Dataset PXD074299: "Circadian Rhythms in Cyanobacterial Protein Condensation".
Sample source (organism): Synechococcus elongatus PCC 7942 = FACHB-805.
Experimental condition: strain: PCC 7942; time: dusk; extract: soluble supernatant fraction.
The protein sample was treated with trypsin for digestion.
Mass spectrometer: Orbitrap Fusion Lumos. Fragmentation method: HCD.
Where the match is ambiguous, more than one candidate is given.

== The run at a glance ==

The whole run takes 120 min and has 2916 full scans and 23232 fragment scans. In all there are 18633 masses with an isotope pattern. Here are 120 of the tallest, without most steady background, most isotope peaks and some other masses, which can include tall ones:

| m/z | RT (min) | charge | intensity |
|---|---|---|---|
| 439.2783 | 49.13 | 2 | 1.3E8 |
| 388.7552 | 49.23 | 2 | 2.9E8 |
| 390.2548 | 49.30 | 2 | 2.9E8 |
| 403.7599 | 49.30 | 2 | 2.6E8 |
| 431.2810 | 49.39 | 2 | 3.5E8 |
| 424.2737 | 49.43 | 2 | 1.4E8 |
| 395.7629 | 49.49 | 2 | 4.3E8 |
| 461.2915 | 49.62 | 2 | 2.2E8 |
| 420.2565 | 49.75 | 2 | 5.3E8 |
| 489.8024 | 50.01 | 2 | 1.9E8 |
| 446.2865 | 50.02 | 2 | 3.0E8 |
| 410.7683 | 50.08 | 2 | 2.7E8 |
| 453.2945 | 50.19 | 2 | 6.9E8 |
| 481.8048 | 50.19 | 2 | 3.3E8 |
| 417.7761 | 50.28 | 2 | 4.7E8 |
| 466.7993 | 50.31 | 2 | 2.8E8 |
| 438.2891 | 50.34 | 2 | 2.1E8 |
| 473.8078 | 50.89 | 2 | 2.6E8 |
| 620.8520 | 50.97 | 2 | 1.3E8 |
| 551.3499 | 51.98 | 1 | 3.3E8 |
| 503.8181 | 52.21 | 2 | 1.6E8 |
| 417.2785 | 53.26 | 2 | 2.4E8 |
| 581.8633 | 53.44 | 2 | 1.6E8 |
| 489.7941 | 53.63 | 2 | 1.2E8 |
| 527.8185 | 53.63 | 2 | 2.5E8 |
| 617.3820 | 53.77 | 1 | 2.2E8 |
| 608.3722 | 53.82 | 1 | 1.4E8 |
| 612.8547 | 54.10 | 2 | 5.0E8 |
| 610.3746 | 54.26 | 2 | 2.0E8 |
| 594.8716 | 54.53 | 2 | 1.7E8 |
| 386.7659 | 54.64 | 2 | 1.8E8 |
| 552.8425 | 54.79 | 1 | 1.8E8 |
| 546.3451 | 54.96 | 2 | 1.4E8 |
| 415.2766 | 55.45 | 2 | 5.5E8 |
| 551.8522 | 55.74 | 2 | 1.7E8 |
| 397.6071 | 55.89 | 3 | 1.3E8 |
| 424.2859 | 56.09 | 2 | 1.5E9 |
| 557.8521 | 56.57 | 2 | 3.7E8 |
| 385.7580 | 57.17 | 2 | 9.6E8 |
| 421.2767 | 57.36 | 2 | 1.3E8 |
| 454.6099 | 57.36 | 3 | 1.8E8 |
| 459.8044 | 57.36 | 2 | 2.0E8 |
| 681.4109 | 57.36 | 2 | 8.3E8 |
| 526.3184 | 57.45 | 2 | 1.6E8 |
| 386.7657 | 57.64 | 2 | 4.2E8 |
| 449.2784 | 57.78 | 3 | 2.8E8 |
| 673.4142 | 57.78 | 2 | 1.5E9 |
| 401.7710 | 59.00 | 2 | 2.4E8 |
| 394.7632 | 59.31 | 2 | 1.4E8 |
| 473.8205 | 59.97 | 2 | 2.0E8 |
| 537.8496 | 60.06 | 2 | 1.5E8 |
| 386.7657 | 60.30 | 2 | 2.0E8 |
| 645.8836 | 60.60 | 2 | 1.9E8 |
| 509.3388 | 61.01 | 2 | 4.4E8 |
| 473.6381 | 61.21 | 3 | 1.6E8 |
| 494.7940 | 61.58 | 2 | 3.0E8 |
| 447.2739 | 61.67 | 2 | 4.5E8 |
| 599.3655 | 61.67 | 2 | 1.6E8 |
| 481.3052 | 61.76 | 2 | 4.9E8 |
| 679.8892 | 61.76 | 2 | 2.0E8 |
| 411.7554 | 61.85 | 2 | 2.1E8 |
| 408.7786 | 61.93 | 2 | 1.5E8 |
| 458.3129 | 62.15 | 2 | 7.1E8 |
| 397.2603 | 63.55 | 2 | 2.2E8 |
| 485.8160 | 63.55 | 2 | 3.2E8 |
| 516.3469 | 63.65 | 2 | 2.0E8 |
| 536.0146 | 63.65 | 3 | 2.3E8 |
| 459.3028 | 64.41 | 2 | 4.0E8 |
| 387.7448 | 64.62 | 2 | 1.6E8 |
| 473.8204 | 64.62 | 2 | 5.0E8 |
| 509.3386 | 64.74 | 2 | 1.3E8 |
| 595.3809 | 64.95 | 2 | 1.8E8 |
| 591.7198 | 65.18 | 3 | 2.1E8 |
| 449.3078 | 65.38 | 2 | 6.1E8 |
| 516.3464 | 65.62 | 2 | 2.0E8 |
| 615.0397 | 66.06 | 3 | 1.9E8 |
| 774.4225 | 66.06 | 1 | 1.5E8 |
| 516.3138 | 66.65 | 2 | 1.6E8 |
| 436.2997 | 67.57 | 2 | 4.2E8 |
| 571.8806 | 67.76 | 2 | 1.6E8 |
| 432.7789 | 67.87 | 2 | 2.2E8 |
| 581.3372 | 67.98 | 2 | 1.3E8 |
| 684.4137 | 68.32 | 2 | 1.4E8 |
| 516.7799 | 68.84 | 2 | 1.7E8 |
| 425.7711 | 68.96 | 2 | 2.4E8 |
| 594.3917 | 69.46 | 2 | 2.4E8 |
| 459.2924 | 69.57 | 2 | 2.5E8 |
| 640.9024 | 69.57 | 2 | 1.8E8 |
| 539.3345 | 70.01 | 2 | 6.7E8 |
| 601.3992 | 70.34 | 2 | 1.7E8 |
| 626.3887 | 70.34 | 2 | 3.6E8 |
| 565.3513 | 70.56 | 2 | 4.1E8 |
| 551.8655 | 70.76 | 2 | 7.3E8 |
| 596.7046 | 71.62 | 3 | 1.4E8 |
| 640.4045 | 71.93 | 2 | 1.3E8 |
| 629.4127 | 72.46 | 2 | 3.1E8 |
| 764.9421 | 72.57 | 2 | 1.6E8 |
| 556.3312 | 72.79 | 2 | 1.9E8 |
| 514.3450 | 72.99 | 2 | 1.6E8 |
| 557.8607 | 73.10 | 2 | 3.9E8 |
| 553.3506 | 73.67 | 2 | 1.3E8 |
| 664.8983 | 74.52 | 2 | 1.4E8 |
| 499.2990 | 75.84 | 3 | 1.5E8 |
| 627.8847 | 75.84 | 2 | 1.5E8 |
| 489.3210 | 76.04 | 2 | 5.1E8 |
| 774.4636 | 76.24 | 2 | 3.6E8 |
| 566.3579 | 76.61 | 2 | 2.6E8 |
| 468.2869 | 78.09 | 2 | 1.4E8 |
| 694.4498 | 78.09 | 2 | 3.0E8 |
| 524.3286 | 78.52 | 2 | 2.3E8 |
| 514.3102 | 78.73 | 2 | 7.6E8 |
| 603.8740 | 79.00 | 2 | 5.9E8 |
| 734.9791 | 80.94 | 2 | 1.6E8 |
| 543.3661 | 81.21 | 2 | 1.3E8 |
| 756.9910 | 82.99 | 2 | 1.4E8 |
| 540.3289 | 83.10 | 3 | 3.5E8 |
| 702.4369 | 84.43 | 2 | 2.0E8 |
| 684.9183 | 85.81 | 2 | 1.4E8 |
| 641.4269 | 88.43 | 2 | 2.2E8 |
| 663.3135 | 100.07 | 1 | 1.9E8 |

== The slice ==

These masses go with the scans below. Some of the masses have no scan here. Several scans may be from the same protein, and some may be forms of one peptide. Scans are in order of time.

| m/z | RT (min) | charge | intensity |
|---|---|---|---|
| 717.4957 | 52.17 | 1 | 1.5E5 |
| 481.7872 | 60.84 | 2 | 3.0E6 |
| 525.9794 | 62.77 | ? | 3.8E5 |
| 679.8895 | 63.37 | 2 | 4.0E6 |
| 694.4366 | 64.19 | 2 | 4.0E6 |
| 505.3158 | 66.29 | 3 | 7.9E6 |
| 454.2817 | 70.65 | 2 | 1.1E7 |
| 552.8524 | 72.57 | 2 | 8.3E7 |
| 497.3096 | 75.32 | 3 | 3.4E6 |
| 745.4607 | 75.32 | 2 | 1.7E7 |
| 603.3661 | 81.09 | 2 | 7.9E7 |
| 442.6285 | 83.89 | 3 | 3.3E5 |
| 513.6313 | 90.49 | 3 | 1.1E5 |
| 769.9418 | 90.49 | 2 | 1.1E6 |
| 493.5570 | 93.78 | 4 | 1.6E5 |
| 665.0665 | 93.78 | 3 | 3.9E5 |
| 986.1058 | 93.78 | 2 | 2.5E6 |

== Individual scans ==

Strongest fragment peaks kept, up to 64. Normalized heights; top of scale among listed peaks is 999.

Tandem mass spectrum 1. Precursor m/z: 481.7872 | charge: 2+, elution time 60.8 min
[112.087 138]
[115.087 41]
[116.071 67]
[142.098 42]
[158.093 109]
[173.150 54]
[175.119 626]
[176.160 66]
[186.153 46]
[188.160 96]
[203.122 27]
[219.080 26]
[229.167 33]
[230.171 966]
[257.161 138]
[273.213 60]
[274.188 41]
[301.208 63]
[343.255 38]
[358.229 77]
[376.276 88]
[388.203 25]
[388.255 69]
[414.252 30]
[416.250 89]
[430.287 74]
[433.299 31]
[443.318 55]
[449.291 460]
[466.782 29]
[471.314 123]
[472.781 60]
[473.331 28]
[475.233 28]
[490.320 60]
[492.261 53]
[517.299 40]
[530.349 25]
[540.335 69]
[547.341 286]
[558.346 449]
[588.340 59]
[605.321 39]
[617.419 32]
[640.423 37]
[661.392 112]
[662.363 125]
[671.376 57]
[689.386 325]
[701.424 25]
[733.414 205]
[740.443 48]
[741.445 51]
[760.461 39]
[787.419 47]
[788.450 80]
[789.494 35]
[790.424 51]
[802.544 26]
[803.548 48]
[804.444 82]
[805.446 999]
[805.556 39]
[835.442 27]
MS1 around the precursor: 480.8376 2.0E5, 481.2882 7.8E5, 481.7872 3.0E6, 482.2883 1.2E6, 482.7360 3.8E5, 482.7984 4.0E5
Sequence: [+229.1629]-AGISMVR [0.99]
Assignments: imm R-NH3 112.087, y1-NH3 158.093, y1 175.119, whole tag 230.171, y2-NH3 257.161, a1 273.213, y2 274.188, b1 301.208, b2 358.229, y3-NH3 388.203, a3 443.318, b3 471.314, prec-H2O^2 472.781, y4-NH3 475.233, y4 492.261, a4 530.349, b4-H2O 540.335, b4 558.346, a5 661.392, y6 662.363, b5-H2O 671.376, b5 689.386, a6 760.461, b6 788.450

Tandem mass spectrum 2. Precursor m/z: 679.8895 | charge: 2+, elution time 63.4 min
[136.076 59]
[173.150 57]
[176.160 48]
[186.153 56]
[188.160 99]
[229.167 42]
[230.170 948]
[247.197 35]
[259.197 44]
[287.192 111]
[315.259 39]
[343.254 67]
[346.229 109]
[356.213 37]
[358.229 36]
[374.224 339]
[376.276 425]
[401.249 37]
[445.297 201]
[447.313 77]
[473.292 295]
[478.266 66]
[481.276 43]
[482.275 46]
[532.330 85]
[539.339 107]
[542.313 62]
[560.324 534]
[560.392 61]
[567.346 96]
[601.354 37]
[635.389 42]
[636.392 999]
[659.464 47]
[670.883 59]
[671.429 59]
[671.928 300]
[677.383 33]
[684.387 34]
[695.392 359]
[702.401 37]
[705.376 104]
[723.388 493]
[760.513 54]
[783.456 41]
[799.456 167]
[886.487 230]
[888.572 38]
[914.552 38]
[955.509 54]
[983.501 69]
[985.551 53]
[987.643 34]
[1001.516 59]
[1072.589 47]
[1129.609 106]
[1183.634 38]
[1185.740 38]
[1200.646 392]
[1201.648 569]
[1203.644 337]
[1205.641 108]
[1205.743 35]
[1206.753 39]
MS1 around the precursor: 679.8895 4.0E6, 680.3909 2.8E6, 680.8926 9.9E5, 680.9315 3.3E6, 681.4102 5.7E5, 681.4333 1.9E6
Sequence: [+229.1629]-GSVSYPYK[+229.1629] [0.99]
Assignments: imm Y 136.076, whole tag 230.170, a1 259.197, b1 287.192, a2 346.229, b2-H2O 356.213, b2 374.224, y1 376.276, a3 445.297, b3 473.292, a4 532.330, y2 539.339, b4-H2O 542.313, b4 560.324, y3 636.392, prec-H2O^2 670.883, a5 695.392, b5-H2O 705.376, b5 723.388, y4 799.456, y5 886.487, a7 955.509, b7 983.501, y6 985.551, y7 1072.589

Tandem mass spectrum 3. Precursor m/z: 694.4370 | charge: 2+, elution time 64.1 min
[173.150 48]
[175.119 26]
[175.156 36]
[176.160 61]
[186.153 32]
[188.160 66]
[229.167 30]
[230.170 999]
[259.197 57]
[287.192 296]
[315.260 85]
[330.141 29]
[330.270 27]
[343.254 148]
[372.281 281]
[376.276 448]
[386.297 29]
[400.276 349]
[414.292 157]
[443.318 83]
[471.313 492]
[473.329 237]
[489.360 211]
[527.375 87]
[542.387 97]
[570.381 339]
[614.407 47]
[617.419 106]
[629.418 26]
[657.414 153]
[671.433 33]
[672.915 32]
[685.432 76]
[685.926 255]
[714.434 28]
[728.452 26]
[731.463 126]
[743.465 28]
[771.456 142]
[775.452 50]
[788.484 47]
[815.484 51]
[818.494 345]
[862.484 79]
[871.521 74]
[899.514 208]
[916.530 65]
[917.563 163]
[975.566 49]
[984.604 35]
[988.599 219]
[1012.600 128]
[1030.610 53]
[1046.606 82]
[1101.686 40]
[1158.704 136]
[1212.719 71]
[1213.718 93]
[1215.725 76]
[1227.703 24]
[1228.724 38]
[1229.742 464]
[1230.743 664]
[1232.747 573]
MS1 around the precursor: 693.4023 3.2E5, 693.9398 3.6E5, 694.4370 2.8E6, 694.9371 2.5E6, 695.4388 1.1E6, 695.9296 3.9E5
Sequence: [+229.1629]-GIAVSNQLK[+229.1629] [0.99]
Assignments: whole tag 230.170, a1 259.197, b1 287.192, int SNQ 330.141, a2 372.281, y1 376.276, b2 400.276, a3 443.318, b3 471.313, y2 489.360, a4 542.387, b4 570.381, y3 617.419, a5 629.418, b5 657.414, prec-H2O^2 685.432, prec-NH3^2 685.926, y4-NH3 714.434, y4 731.463, a6 743.465, b6 771.456, y5 818.494, a7 871.521, b7 899.514, y6 917.563, a8 984.604, y7 988.599, b8 1012.600, y8 1101.686

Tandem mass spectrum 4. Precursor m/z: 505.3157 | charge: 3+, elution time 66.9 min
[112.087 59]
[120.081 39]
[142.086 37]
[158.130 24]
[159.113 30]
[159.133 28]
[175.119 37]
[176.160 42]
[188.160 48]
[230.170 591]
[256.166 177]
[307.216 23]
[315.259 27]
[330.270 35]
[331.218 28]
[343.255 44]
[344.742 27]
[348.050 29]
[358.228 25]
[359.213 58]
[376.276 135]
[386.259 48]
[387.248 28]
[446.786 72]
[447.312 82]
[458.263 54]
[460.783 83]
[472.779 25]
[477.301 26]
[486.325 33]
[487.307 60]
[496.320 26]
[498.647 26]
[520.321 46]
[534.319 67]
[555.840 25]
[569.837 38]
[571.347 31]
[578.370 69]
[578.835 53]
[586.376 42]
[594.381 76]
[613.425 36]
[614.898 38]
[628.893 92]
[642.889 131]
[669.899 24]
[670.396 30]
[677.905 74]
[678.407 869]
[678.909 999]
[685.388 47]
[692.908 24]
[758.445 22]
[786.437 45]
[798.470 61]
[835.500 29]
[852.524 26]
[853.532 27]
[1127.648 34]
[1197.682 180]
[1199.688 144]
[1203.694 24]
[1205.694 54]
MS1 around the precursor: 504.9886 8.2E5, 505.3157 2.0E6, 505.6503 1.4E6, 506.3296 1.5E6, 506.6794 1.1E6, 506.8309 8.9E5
Sequence: [+229.1629]-EK[+229.1629]GFFAK[+229.1629] [0.90]
Assignments: imm F 120.081, whole tag 230.170, a1 331.218, b1 359.213, y1 376.276, b3^2 387.248, y2 447.312, b4^2 460.783, b5^2 534.319, b6^2 569.837, y6^2 578.370, y3 594.381, y5 798.470

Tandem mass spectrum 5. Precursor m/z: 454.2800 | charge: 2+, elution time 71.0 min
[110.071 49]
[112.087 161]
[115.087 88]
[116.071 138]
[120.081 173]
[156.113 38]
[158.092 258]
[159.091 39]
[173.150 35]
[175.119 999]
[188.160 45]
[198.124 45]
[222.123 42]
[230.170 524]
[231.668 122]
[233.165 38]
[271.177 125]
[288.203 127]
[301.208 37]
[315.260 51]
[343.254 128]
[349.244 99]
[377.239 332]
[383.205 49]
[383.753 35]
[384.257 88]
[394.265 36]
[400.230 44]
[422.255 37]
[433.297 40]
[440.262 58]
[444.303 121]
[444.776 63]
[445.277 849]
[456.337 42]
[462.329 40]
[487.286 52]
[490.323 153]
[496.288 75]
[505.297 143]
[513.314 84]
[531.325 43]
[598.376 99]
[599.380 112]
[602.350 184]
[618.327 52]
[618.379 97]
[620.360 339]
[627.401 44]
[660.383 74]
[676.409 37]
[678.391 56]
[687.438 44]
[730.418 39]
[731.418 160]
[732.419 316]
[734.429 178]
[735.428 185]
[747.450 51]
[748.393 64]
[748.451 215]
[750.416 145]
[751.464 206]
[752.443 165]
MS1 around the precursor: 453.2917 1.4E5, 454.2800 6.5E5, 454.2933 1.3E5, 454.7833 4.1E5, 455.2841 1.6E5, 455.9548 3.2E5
Sequence: unidentified

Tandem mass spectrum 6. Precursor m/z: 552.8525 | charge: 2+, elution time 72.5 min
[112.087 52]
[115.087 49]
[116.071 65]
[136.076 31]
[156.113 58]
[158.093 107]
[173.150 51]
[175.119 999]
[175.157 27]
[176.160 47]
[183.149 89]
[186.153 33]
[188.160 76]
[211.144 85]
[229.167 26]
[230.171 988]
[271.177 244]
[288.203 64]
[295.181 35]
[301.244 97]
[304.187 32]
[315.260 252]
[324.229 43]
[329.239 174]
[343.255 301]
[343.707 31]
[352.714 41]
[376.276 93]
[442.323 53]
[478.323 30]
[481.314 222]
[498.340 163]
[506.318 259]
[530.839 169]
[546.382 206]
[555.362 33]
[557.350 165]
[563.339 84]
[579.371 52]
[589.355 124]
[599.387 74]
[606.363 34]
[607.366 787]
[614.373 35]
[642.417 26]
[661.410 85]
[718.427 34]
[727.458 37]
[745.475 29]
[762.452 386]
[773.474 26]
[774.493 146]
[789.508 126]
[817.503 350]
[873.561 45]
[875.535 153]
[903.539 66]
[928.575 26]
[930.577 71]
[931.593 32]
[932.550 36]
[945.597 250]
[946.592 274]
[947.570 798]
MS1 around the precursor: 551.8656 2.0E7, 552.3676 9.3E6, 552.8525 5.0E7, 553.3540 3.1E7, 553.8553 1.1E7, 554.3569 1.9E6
Sequence: [+229.1629]-IYTPILR [0.99]
Assignments: imm R-NH3 112.087, imm Y 136.076, y1-NH3 158.093, y1 175.119, int PI-CO 183.149, int PI 211.144, whole tag 230.171, y2-NH3 271.177, y2 288.203, a1 315.260, int PIL 324.229, b1 343.255, a2 478.323, y4-NH3 481.314, y4 498.340, b2 506.318, a3 579.371, b3-H2O 589.355, y5 599.387, b3 607.366, y6 762.452, a5 789.508, b5 817.503

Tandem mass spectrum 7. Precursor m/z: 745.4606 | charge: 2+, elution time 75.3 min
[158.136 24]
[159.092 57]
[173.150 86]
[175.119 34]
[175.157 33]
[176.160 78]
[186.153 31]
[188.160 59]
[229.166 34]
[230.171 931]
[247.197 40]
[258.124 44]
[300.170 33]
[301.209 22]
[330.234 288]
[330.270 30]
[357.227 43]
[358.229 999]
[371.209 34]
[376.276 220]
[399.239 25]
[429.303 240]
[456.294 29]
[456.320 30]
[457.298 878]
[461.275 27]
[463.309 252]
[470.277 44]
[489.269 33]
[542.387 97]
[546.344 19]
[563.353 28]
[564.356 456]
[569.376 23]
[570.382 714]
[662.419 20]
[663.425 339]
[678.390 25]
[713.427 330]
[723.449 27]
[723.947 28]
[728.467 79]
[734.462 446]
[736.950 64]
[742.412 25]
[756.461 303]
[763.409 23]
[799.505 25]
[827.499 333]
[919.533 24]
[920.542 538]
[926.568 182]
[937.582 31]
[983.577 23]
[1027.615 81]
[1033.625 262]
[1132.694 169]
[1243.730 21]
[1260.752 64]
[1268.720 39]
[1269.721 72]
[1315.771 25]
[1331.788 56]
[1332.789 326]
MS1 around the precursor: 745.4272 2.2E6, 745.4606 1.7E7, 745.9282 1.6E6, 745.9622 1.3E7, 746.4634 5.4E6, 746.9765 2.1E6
Sequence: [+229.1629]-QVIWAVTSK[+229.1629] [0.99]
Assignments: imm W 159.092, whole tag 230.171, int WA 258.124, int IW 300.170, a1 330.234, b1 358.229, int IWA 371.209, y1 376.276, int VIW 399.239, a2 429.303, b2 457.298, y2 463.309, int VIWA 470.277, a3 542.387, y3-H2O 546.344, y3 564.356, b3 570.382, y4 663.425, a4 728.467, y5 734.462, prec-NH3^2 736.950, b4 756.461, a5 799.505, b5 827.499, y6 920.542, b6 926.568, b7 1027.615, y7 1033.625, y8 1132.694

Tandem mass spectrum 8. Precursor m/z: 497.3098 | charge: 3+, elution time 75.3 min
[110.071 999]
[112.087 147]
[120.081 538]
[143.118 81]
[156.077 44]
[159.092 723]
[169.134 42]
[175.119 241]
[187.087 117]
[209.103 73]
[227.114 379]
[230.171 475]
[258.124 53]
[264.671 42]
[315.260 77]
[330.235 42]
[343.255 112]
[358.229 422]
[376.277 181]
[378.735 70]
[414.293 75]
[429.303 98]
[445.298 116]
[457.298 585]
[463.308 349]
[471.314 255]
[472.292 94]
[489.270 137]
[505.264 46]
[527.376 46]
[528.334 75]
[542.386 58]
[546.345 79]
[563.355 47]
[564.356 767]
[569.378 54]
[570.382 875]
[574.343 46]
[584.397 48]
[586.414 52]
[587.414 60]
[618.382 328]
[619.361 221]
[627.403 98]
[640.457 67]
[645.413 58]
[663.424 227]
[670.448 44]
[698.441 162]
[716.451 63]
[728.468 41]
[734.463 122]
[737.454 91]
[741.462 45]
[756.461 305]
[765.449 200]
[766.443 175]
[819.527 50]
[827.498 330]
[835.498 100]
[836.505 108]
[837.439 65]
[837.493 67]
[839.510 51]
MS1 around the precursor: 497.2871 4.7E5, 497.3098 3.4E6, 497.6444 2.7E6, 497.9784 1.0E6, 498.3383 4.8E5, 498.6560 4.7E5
The same neutral mass as scan 7, in a different charge state and at about the same time. Recurring here: that scan's b3, b4, b5, y1, y2, y3, y4 and y5.
Sequence: [+229.1629]-QVIWAVTSK[+229.1629] [0.99]
Assignments: imm W 159.092, whole tag 230.171, int WA 258.124, a1 330.235, b1 358.229, y1 376.277, a2 429.303, y2-H2O 445.298, b2 457.298, y2 463.308, a3 542.386, y3-H2O 546.345, y3 564.356, b3 570.382, y4-H2O 645.413, y4 663.424, y5-H2O 716.451, a4 728.468, y5 734.463, b4 756.461, b5 827.498

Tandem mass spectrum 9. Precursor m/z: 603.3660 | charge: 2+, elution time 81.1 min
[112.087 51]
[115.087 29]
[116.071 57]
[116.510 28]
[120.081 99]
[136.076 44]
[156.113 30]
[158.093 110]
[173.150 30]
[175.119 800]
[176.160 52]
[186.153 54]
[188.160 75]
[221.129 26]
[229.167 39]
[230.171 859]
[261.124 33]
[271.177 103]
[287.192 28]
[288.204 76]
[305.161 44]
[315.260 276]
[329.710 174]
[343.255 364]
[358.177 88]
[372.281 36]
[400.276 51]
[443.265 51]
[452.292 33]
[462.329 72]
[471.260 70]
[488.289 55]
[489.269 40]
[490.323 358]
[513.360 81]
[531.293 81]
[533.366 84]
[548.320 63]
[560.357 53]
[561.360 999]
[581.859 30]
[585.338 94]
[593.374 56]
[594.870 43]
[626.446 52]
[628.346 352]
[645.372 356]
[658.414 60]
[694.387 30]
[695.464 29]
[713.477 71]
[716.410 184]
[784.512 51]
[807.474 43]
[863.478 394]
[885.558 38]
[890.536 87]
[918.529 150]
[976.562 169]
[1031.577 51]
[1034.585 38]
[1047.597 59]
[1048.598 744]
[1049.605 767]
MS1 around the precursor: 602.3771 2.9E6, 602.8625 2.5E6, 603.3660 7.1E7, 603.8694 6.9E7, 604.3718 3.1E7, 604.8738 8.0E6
Sequence: [+229.1629]-LFAPPYLR [0.99]
Assignments: imm R-NH3 112.087, imm F 120.081, imm Y 136.076, y1-NH3 158.093, y1 175.119, whole tag 230.171, int PY 261.124, y2-NH3 271.177, y2 288.204, a1 315.260, b1 343.255, int PPY 358.177, a2 462.329, int PPYL 471.260, b2 490.323, y4-NH3 531.293, a3 533.366, y4 548.320, b3 561.360, y5-NH3 628.346, y5 645.372, b4 658.414, y6 716.410, y7 863.478, a6 890.536, b6 918.529
Probable co-eluting peptide: [+229.1629]-GLLLSATFR, 2+, precursor 603.87. Ions: b2 400.276, b3 513.360, b4 626.446, y6 694.387, b5 713.477, b6 784.512, y7 807.474, b7 885.558

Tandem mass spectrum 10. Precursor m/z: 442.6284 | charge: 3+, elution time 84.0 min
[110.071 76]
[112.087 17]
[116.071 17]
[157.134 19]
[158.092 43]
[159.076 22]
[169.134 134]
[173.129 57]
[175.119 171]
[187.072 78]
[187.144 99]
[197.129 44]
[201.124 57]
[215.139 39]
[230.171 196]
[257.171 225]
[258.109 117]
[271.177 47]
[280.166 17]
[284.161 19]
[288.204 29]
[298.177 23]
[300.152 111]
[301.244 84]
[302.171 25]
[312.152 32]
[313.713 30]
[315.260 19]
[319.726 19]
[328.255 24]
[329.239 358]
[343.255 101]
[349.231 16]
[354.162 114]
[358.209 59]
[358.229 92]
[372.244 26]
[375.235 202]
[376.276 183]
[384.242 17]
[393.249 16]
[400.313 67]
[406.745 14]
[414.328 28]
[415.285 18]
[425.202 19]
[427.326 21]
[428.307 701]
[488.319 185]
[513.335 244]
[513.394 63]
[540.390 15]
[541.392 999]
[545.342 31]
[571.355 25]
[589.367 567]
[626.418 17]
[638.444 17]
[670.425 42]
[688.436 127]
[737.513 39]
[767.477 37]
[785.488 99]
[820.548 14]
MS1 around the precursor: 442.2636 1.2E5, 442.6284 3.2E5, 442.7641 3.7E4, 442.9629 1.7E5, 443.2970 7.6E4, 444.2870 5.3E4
Sequence: [+229.1629]-VVLPVTLSLR [0.99]
Assignments: imm R-NH3 112.087, y1-NH3 158.092, int PV-CO 169.134, int VT-CO 173.129, y1 175.119, int TL-CO 187.144, int PV 197.129, int VT 201.124, int TL 215.139, whole tag 230.171, y2-NH3 271.177, int PVT-H2O 280.166, int TLS-H2O 284.161, y2 288.204, int PVT 298.177, a1 301.244, int TLS 302.171, b1 329.239, y3-NH3 358.209, y3 375.235, y7-H2O^2 384.242, y7^2 393.249, a2 400.313, b2 428.307, y4 488.319, a3 513.394, b3 541.392, y5-H2O 571.355, y5 589.367, b4 638.444, y6-H2O 670.425, y6 688.436, b5 737.513, y7-H2O 767.477, y7 785.488, b6-H2O 820.548

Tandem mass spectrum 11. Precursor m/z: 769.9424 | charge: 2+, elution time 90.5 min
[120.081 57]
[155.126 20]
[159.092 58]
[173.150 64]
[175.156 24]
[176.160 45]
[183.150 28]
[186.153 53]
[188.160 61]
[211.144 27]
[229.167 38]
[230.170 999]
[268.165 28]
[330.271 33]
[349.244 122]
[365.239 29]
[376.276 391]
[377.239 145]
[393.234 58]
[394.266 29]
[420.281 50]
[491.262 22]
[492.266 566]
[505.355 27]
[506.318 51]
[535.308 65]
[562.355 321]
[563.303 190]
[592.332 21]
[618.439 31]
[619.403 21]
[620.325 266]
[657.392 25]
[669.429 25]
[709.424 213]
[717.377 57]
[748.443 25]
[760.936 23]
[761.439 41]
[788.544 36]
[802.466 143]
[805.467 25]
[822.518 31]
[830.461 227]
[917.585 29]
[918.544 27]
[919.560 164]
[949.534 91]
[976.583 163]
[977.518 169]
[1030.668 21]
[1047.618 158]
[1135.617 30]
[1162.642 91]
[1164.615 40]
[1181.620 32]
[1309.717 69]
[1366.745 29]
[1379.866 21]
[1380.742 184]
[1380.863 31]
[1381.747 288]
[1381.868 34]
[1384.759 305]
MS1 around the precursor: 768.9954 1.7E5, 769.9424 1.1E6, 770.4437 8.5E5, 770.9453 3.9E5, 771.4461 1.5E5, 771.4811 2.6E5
Sequence: [+229.1629]-FDAGPLFWK[+229.1629] [0.99]
Assignments: imm F 120.081, imm W 159.092, int PL-CO 183.150, int PL 211.144, whole tag 230.170, int GPL 268.165, a1 349.244, y1 376.276, b1 377.239, b2 492.266, a3 535.308, y2 562.355, b3 563.303, a4 592.332, b4 620.325, y3 709.424, b5 717.377, prec-H2O^2 760.936, prec-H2O^2 M+1 761.439, a6 802.466, b6 830.461, y5 919.560, y6 976.583, y7 1047.618, y8 1162.642

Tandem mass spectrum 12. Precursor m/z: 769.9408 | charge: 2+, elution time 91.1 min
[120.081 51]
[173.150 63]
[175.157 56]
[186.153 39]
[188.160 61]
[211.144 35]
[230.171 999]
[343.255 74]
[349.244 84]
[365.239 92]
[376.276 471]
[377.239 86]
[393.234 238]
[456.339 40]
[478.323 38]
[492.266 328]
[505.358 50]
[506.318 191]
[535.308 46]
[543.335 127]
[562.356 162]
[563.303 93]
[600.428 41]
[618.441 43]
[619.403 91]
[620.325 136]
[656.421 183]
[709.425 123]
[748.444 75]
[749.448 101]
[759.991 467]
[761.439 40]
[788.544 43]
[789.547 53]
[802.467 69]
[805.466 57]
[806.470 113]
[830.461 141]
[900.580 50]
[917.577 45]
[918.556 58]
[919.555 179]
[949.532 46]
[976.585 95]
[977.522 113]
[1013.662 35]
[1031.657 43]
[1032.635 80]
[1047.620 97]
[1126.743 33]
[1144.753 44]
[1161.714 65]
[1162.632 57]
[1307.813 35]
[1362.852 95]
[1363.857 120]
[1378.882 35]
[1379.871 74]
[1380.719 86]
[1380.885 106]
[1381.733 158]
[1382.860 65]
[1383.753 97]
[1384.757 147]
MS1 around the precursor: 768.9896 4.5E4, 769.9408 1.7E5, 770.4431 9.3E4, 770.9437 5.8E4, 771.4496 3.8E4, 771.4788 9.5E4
Same precursor as scan 11. The peaks in common include that scan's b4, b6, y1, y2, y3, y5, y6 and y7.
Sequence: [+229.1629]-FDAGPLFWK[+229.1629] [0.99]
Assignments: imm F 120.081, whole tag 230.171, a1 349.244, y1 376.276, b1 377.239, b2 492.266, a3 535.308, y2 562.356, b3 563.303, b4 620.325, y3 709.425, a6 802.467, b6 830.461, y5 919.555, a7 949.532, y6 976.585, b7 977.522, y7 1047.620

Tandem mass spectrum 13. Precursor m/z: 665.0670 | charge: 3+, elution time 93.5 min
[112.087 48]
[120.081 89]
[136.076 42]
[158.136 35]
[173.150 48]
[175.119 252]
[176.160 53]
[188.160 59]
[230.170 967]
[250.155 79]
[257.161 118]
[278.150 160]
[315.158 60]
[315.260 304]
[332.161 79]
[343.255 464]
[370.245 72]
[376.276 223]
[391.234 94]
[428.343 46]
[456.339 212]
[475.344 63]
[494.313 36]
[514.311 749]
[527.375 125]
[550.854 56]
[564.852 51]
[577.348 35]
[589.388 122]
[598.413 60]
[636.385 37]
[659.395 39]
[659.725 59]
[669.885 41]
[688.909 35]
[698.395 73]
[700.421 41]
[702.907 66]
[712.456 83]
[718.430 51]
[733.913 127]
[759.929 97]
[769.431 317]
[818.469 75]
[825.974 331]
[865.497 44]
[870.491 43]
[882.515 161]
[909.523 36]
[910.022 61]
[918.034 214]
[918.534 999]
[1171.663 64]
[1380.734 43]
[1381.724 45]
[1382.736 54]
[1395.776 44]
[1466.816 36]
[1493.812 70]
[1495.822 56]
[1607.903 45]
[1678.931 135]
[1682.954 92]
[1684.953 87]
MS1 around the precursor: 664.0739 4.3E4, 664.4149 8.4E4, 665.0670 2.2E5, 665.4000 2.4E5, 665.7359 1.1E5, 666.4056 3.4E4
Sequence: unidentified

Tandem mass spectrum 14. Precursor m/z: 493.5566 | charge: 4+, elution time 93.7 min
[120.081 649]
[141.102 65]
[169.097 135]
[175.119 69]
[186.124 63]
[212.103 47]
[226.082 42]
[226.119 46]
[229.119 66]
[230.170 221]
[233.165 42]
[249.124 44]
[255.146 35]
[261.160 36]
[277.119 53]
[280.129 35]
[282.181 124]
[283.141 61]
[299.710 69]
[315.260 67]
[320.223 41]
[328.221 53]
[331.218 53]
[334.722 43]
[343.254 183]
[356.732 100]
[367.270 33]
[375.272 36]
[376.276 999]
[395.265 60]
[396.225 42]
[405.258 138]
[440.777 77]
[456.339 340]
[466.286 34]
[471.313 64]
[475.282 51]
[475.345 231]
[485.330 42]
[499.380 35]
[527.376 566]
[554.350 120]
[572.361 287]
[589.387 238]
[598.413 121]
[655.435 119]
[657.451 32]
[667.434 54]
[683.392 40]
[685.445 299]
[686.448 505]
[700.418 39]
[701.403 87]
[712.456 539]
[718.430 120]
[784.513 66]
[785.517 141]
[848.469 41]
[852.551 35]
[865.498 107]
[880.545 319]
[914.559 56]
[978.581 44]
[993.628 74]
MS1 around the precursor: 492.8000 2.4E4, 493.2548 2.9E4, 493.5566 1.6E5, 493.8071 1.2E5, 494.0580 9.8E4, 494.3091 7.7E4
Sequence: [+229.1629]-LLAAGGPALLFENVK[+229.1629] [0.99]
Assignments: imm F 120.081, int PA-CO 141.102, int PA 169.097, int GGP 212.103, int GPA 226.119, whole tag 230.170, int LF-CO 233.165, int FE-CO 249.124, int LF 261.160, int FE 277.119, int PAL 282.181, int AGGP 283.141, a1 315.260, b1 343.254, y1 376.276, int PALL 395.265, b2 456.339, y2 475.345, a3 499.380, b3 527.376, y3-NH3 572.361, y3 589.387, b4 598.413, b5 655.435, y4-H2O 700.418, y4-NH3 701.403, b6 712.456, y4 718.430, y5-NH3 848.469, a8 852.551, y5 865.498, b8 880.545, y6 978.581, b9 993.628

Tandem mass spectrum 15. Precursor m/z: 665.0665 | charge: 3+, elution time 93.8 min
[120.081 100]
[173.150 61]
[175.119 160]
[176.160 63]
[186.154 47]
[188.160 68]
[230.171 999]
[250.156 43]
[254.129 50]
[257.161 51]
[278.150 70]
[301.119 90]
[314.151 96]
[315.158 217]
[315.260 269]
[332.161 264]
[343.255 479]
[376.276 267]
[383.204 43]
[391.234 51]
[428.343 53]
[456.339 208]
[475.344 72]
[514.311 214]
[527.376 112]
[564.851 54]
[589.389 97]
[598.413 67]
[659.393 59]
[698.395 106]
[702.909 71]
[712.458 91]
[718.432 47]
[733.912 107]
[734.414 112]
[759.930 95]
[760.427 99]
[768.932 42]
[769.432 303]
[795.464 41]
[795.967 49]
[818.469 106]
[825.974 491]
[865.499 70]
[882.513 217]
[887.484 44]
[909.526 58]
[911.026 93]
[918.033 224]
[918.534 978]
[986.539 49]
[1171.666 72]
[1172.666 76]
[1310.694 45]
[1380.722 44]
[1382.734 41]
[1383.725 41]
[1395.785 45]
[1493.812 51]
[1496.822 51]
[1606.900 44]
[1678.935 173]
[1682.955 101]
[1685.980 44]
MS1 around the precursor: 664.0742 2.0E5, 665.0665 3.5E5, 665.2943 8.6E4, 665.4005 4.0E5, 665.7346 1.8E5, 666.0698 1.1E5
Compared with scan 14, this peptide measures about 21.98 Da heavier. Shared peaks include that scan's b1, b2, b3, b4, b6, y1, y2 and y3. Shifted by that mass: that scan's y5 to 887.484.
Sequence: [+229.1629]-LLAAGGPALLFENVK[+229.1629] with a sodium ion in place of a proton (+21.982 Da) (unlocalised) [0.90]
Assignments: imm F 120.081, whole tag 230.171, a1 315.260, b1 343.255, y1 376.276, a2 428.343, b2 456.339, y2 475.344, b3 527.376, y3 589.389, b4 598.413, prec-NH3^3 659.393, y11^2 698.395, b6 712.458, y12^2 733.912, y12^2 M+1 734.414, y13-H2O^2 760.427, y13^2 769.432, y14^2 825.974, y5 887.484, y11 1395.785

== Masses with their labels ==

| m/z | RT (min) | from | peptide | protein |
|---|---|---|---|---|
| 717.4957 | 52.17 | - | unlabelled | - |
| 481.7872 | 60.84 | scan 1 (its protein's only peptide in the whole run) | [+229.1629]-AGISMVR | DUF2971 domain-containing protein (Q31Q76) (rests on one peptide) |
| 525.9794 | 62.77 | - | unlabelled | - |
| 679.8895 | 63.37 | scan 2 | [+229.1629]-GSVSYPYK[+229.1629] | cmpA |
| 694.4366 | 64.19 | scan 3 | [+229.1629]-GIAVSNQLK[+229.1629] | cmpA |
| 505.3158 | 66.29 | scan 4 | [+229.1629]-EK[+229.1629]GFFAK[+229.1629] | cmpA |
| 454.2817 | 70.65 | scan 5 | unlabelled | - |
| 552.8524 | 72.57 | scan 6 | [+229.1629]-IYTPILR | 3-octaprenyl-4hydroxybenzoate decarboxylase (Q31K01) |
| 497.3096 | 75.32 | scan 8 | [+229.1629]-QVIWAVTSK[+229.1629] | 3-octaprenyl-4hydroxybenzoate decarboxylase (Q31K01) |
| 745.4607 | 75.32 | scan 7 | [+229.1629]-QVIWAVTSK[+229.1629] | 3-octaprenyl-4hydroxybenzoate decarboxylase (Q31K01) |
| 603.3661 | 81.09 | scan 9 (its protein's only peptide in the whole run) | [+229.1629]-LFAPPYLR | murE (rests on one peptide) |
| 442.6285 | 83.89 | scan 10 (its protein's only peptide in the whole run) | [+229.1629]-VVLPVTLSLR | Uncharacterized protein SED0012 (Q8KPU6) (rests on one peptide) |
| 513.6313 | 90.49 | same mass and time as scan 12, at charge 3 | [+229.1629]-FDAGPLFWK[+229.1629] | cmpA |
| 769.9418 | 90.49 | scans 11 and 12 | [+229.1629]-FDAGPLFWK[+229.1629] | cmpA |
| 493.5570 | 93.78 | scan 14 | [+229.1629]-LLAAGGPALLFENVK[+229.1629] | 3-octaprenyl-4hydroxybenzoate decarboxylase (Q31K01) |
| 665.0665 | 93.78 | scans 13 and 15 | [+229.1629]-LLAAGGPALLFENVK[+229.1629] + a sodium ion in place of a proton (+21.982 Da) (site open) | 3-octaprenyl-4hydroxybenzoate decarboxylase (Q31K01) |
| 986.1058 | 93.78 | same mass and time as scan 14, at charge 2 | [+229.1629]-LLAAGGPALLFENVK[+229.1629] | 3-octaprenyl-4hydroxybenzoate decarboxylase (Q31K01) |

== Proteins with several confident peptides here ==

- Scans 2, 3, 4, 11 and 12: 4 peptides of Bicarbonate-binding protein CmpA (cmpA, P39660). These scans cover residues 77-83, 150-158, 344-352 and 356-363 of its 450 residues.
- Scans 6, 7, 8, 14 and 15: 3 peptides of 3-octaprenyl-4hydroxybenzoate decarboxylase (Synpcc7942_2588, Q31K01). These scans cover residues 38-52, 333-339 and 406-414 of its 506 residues.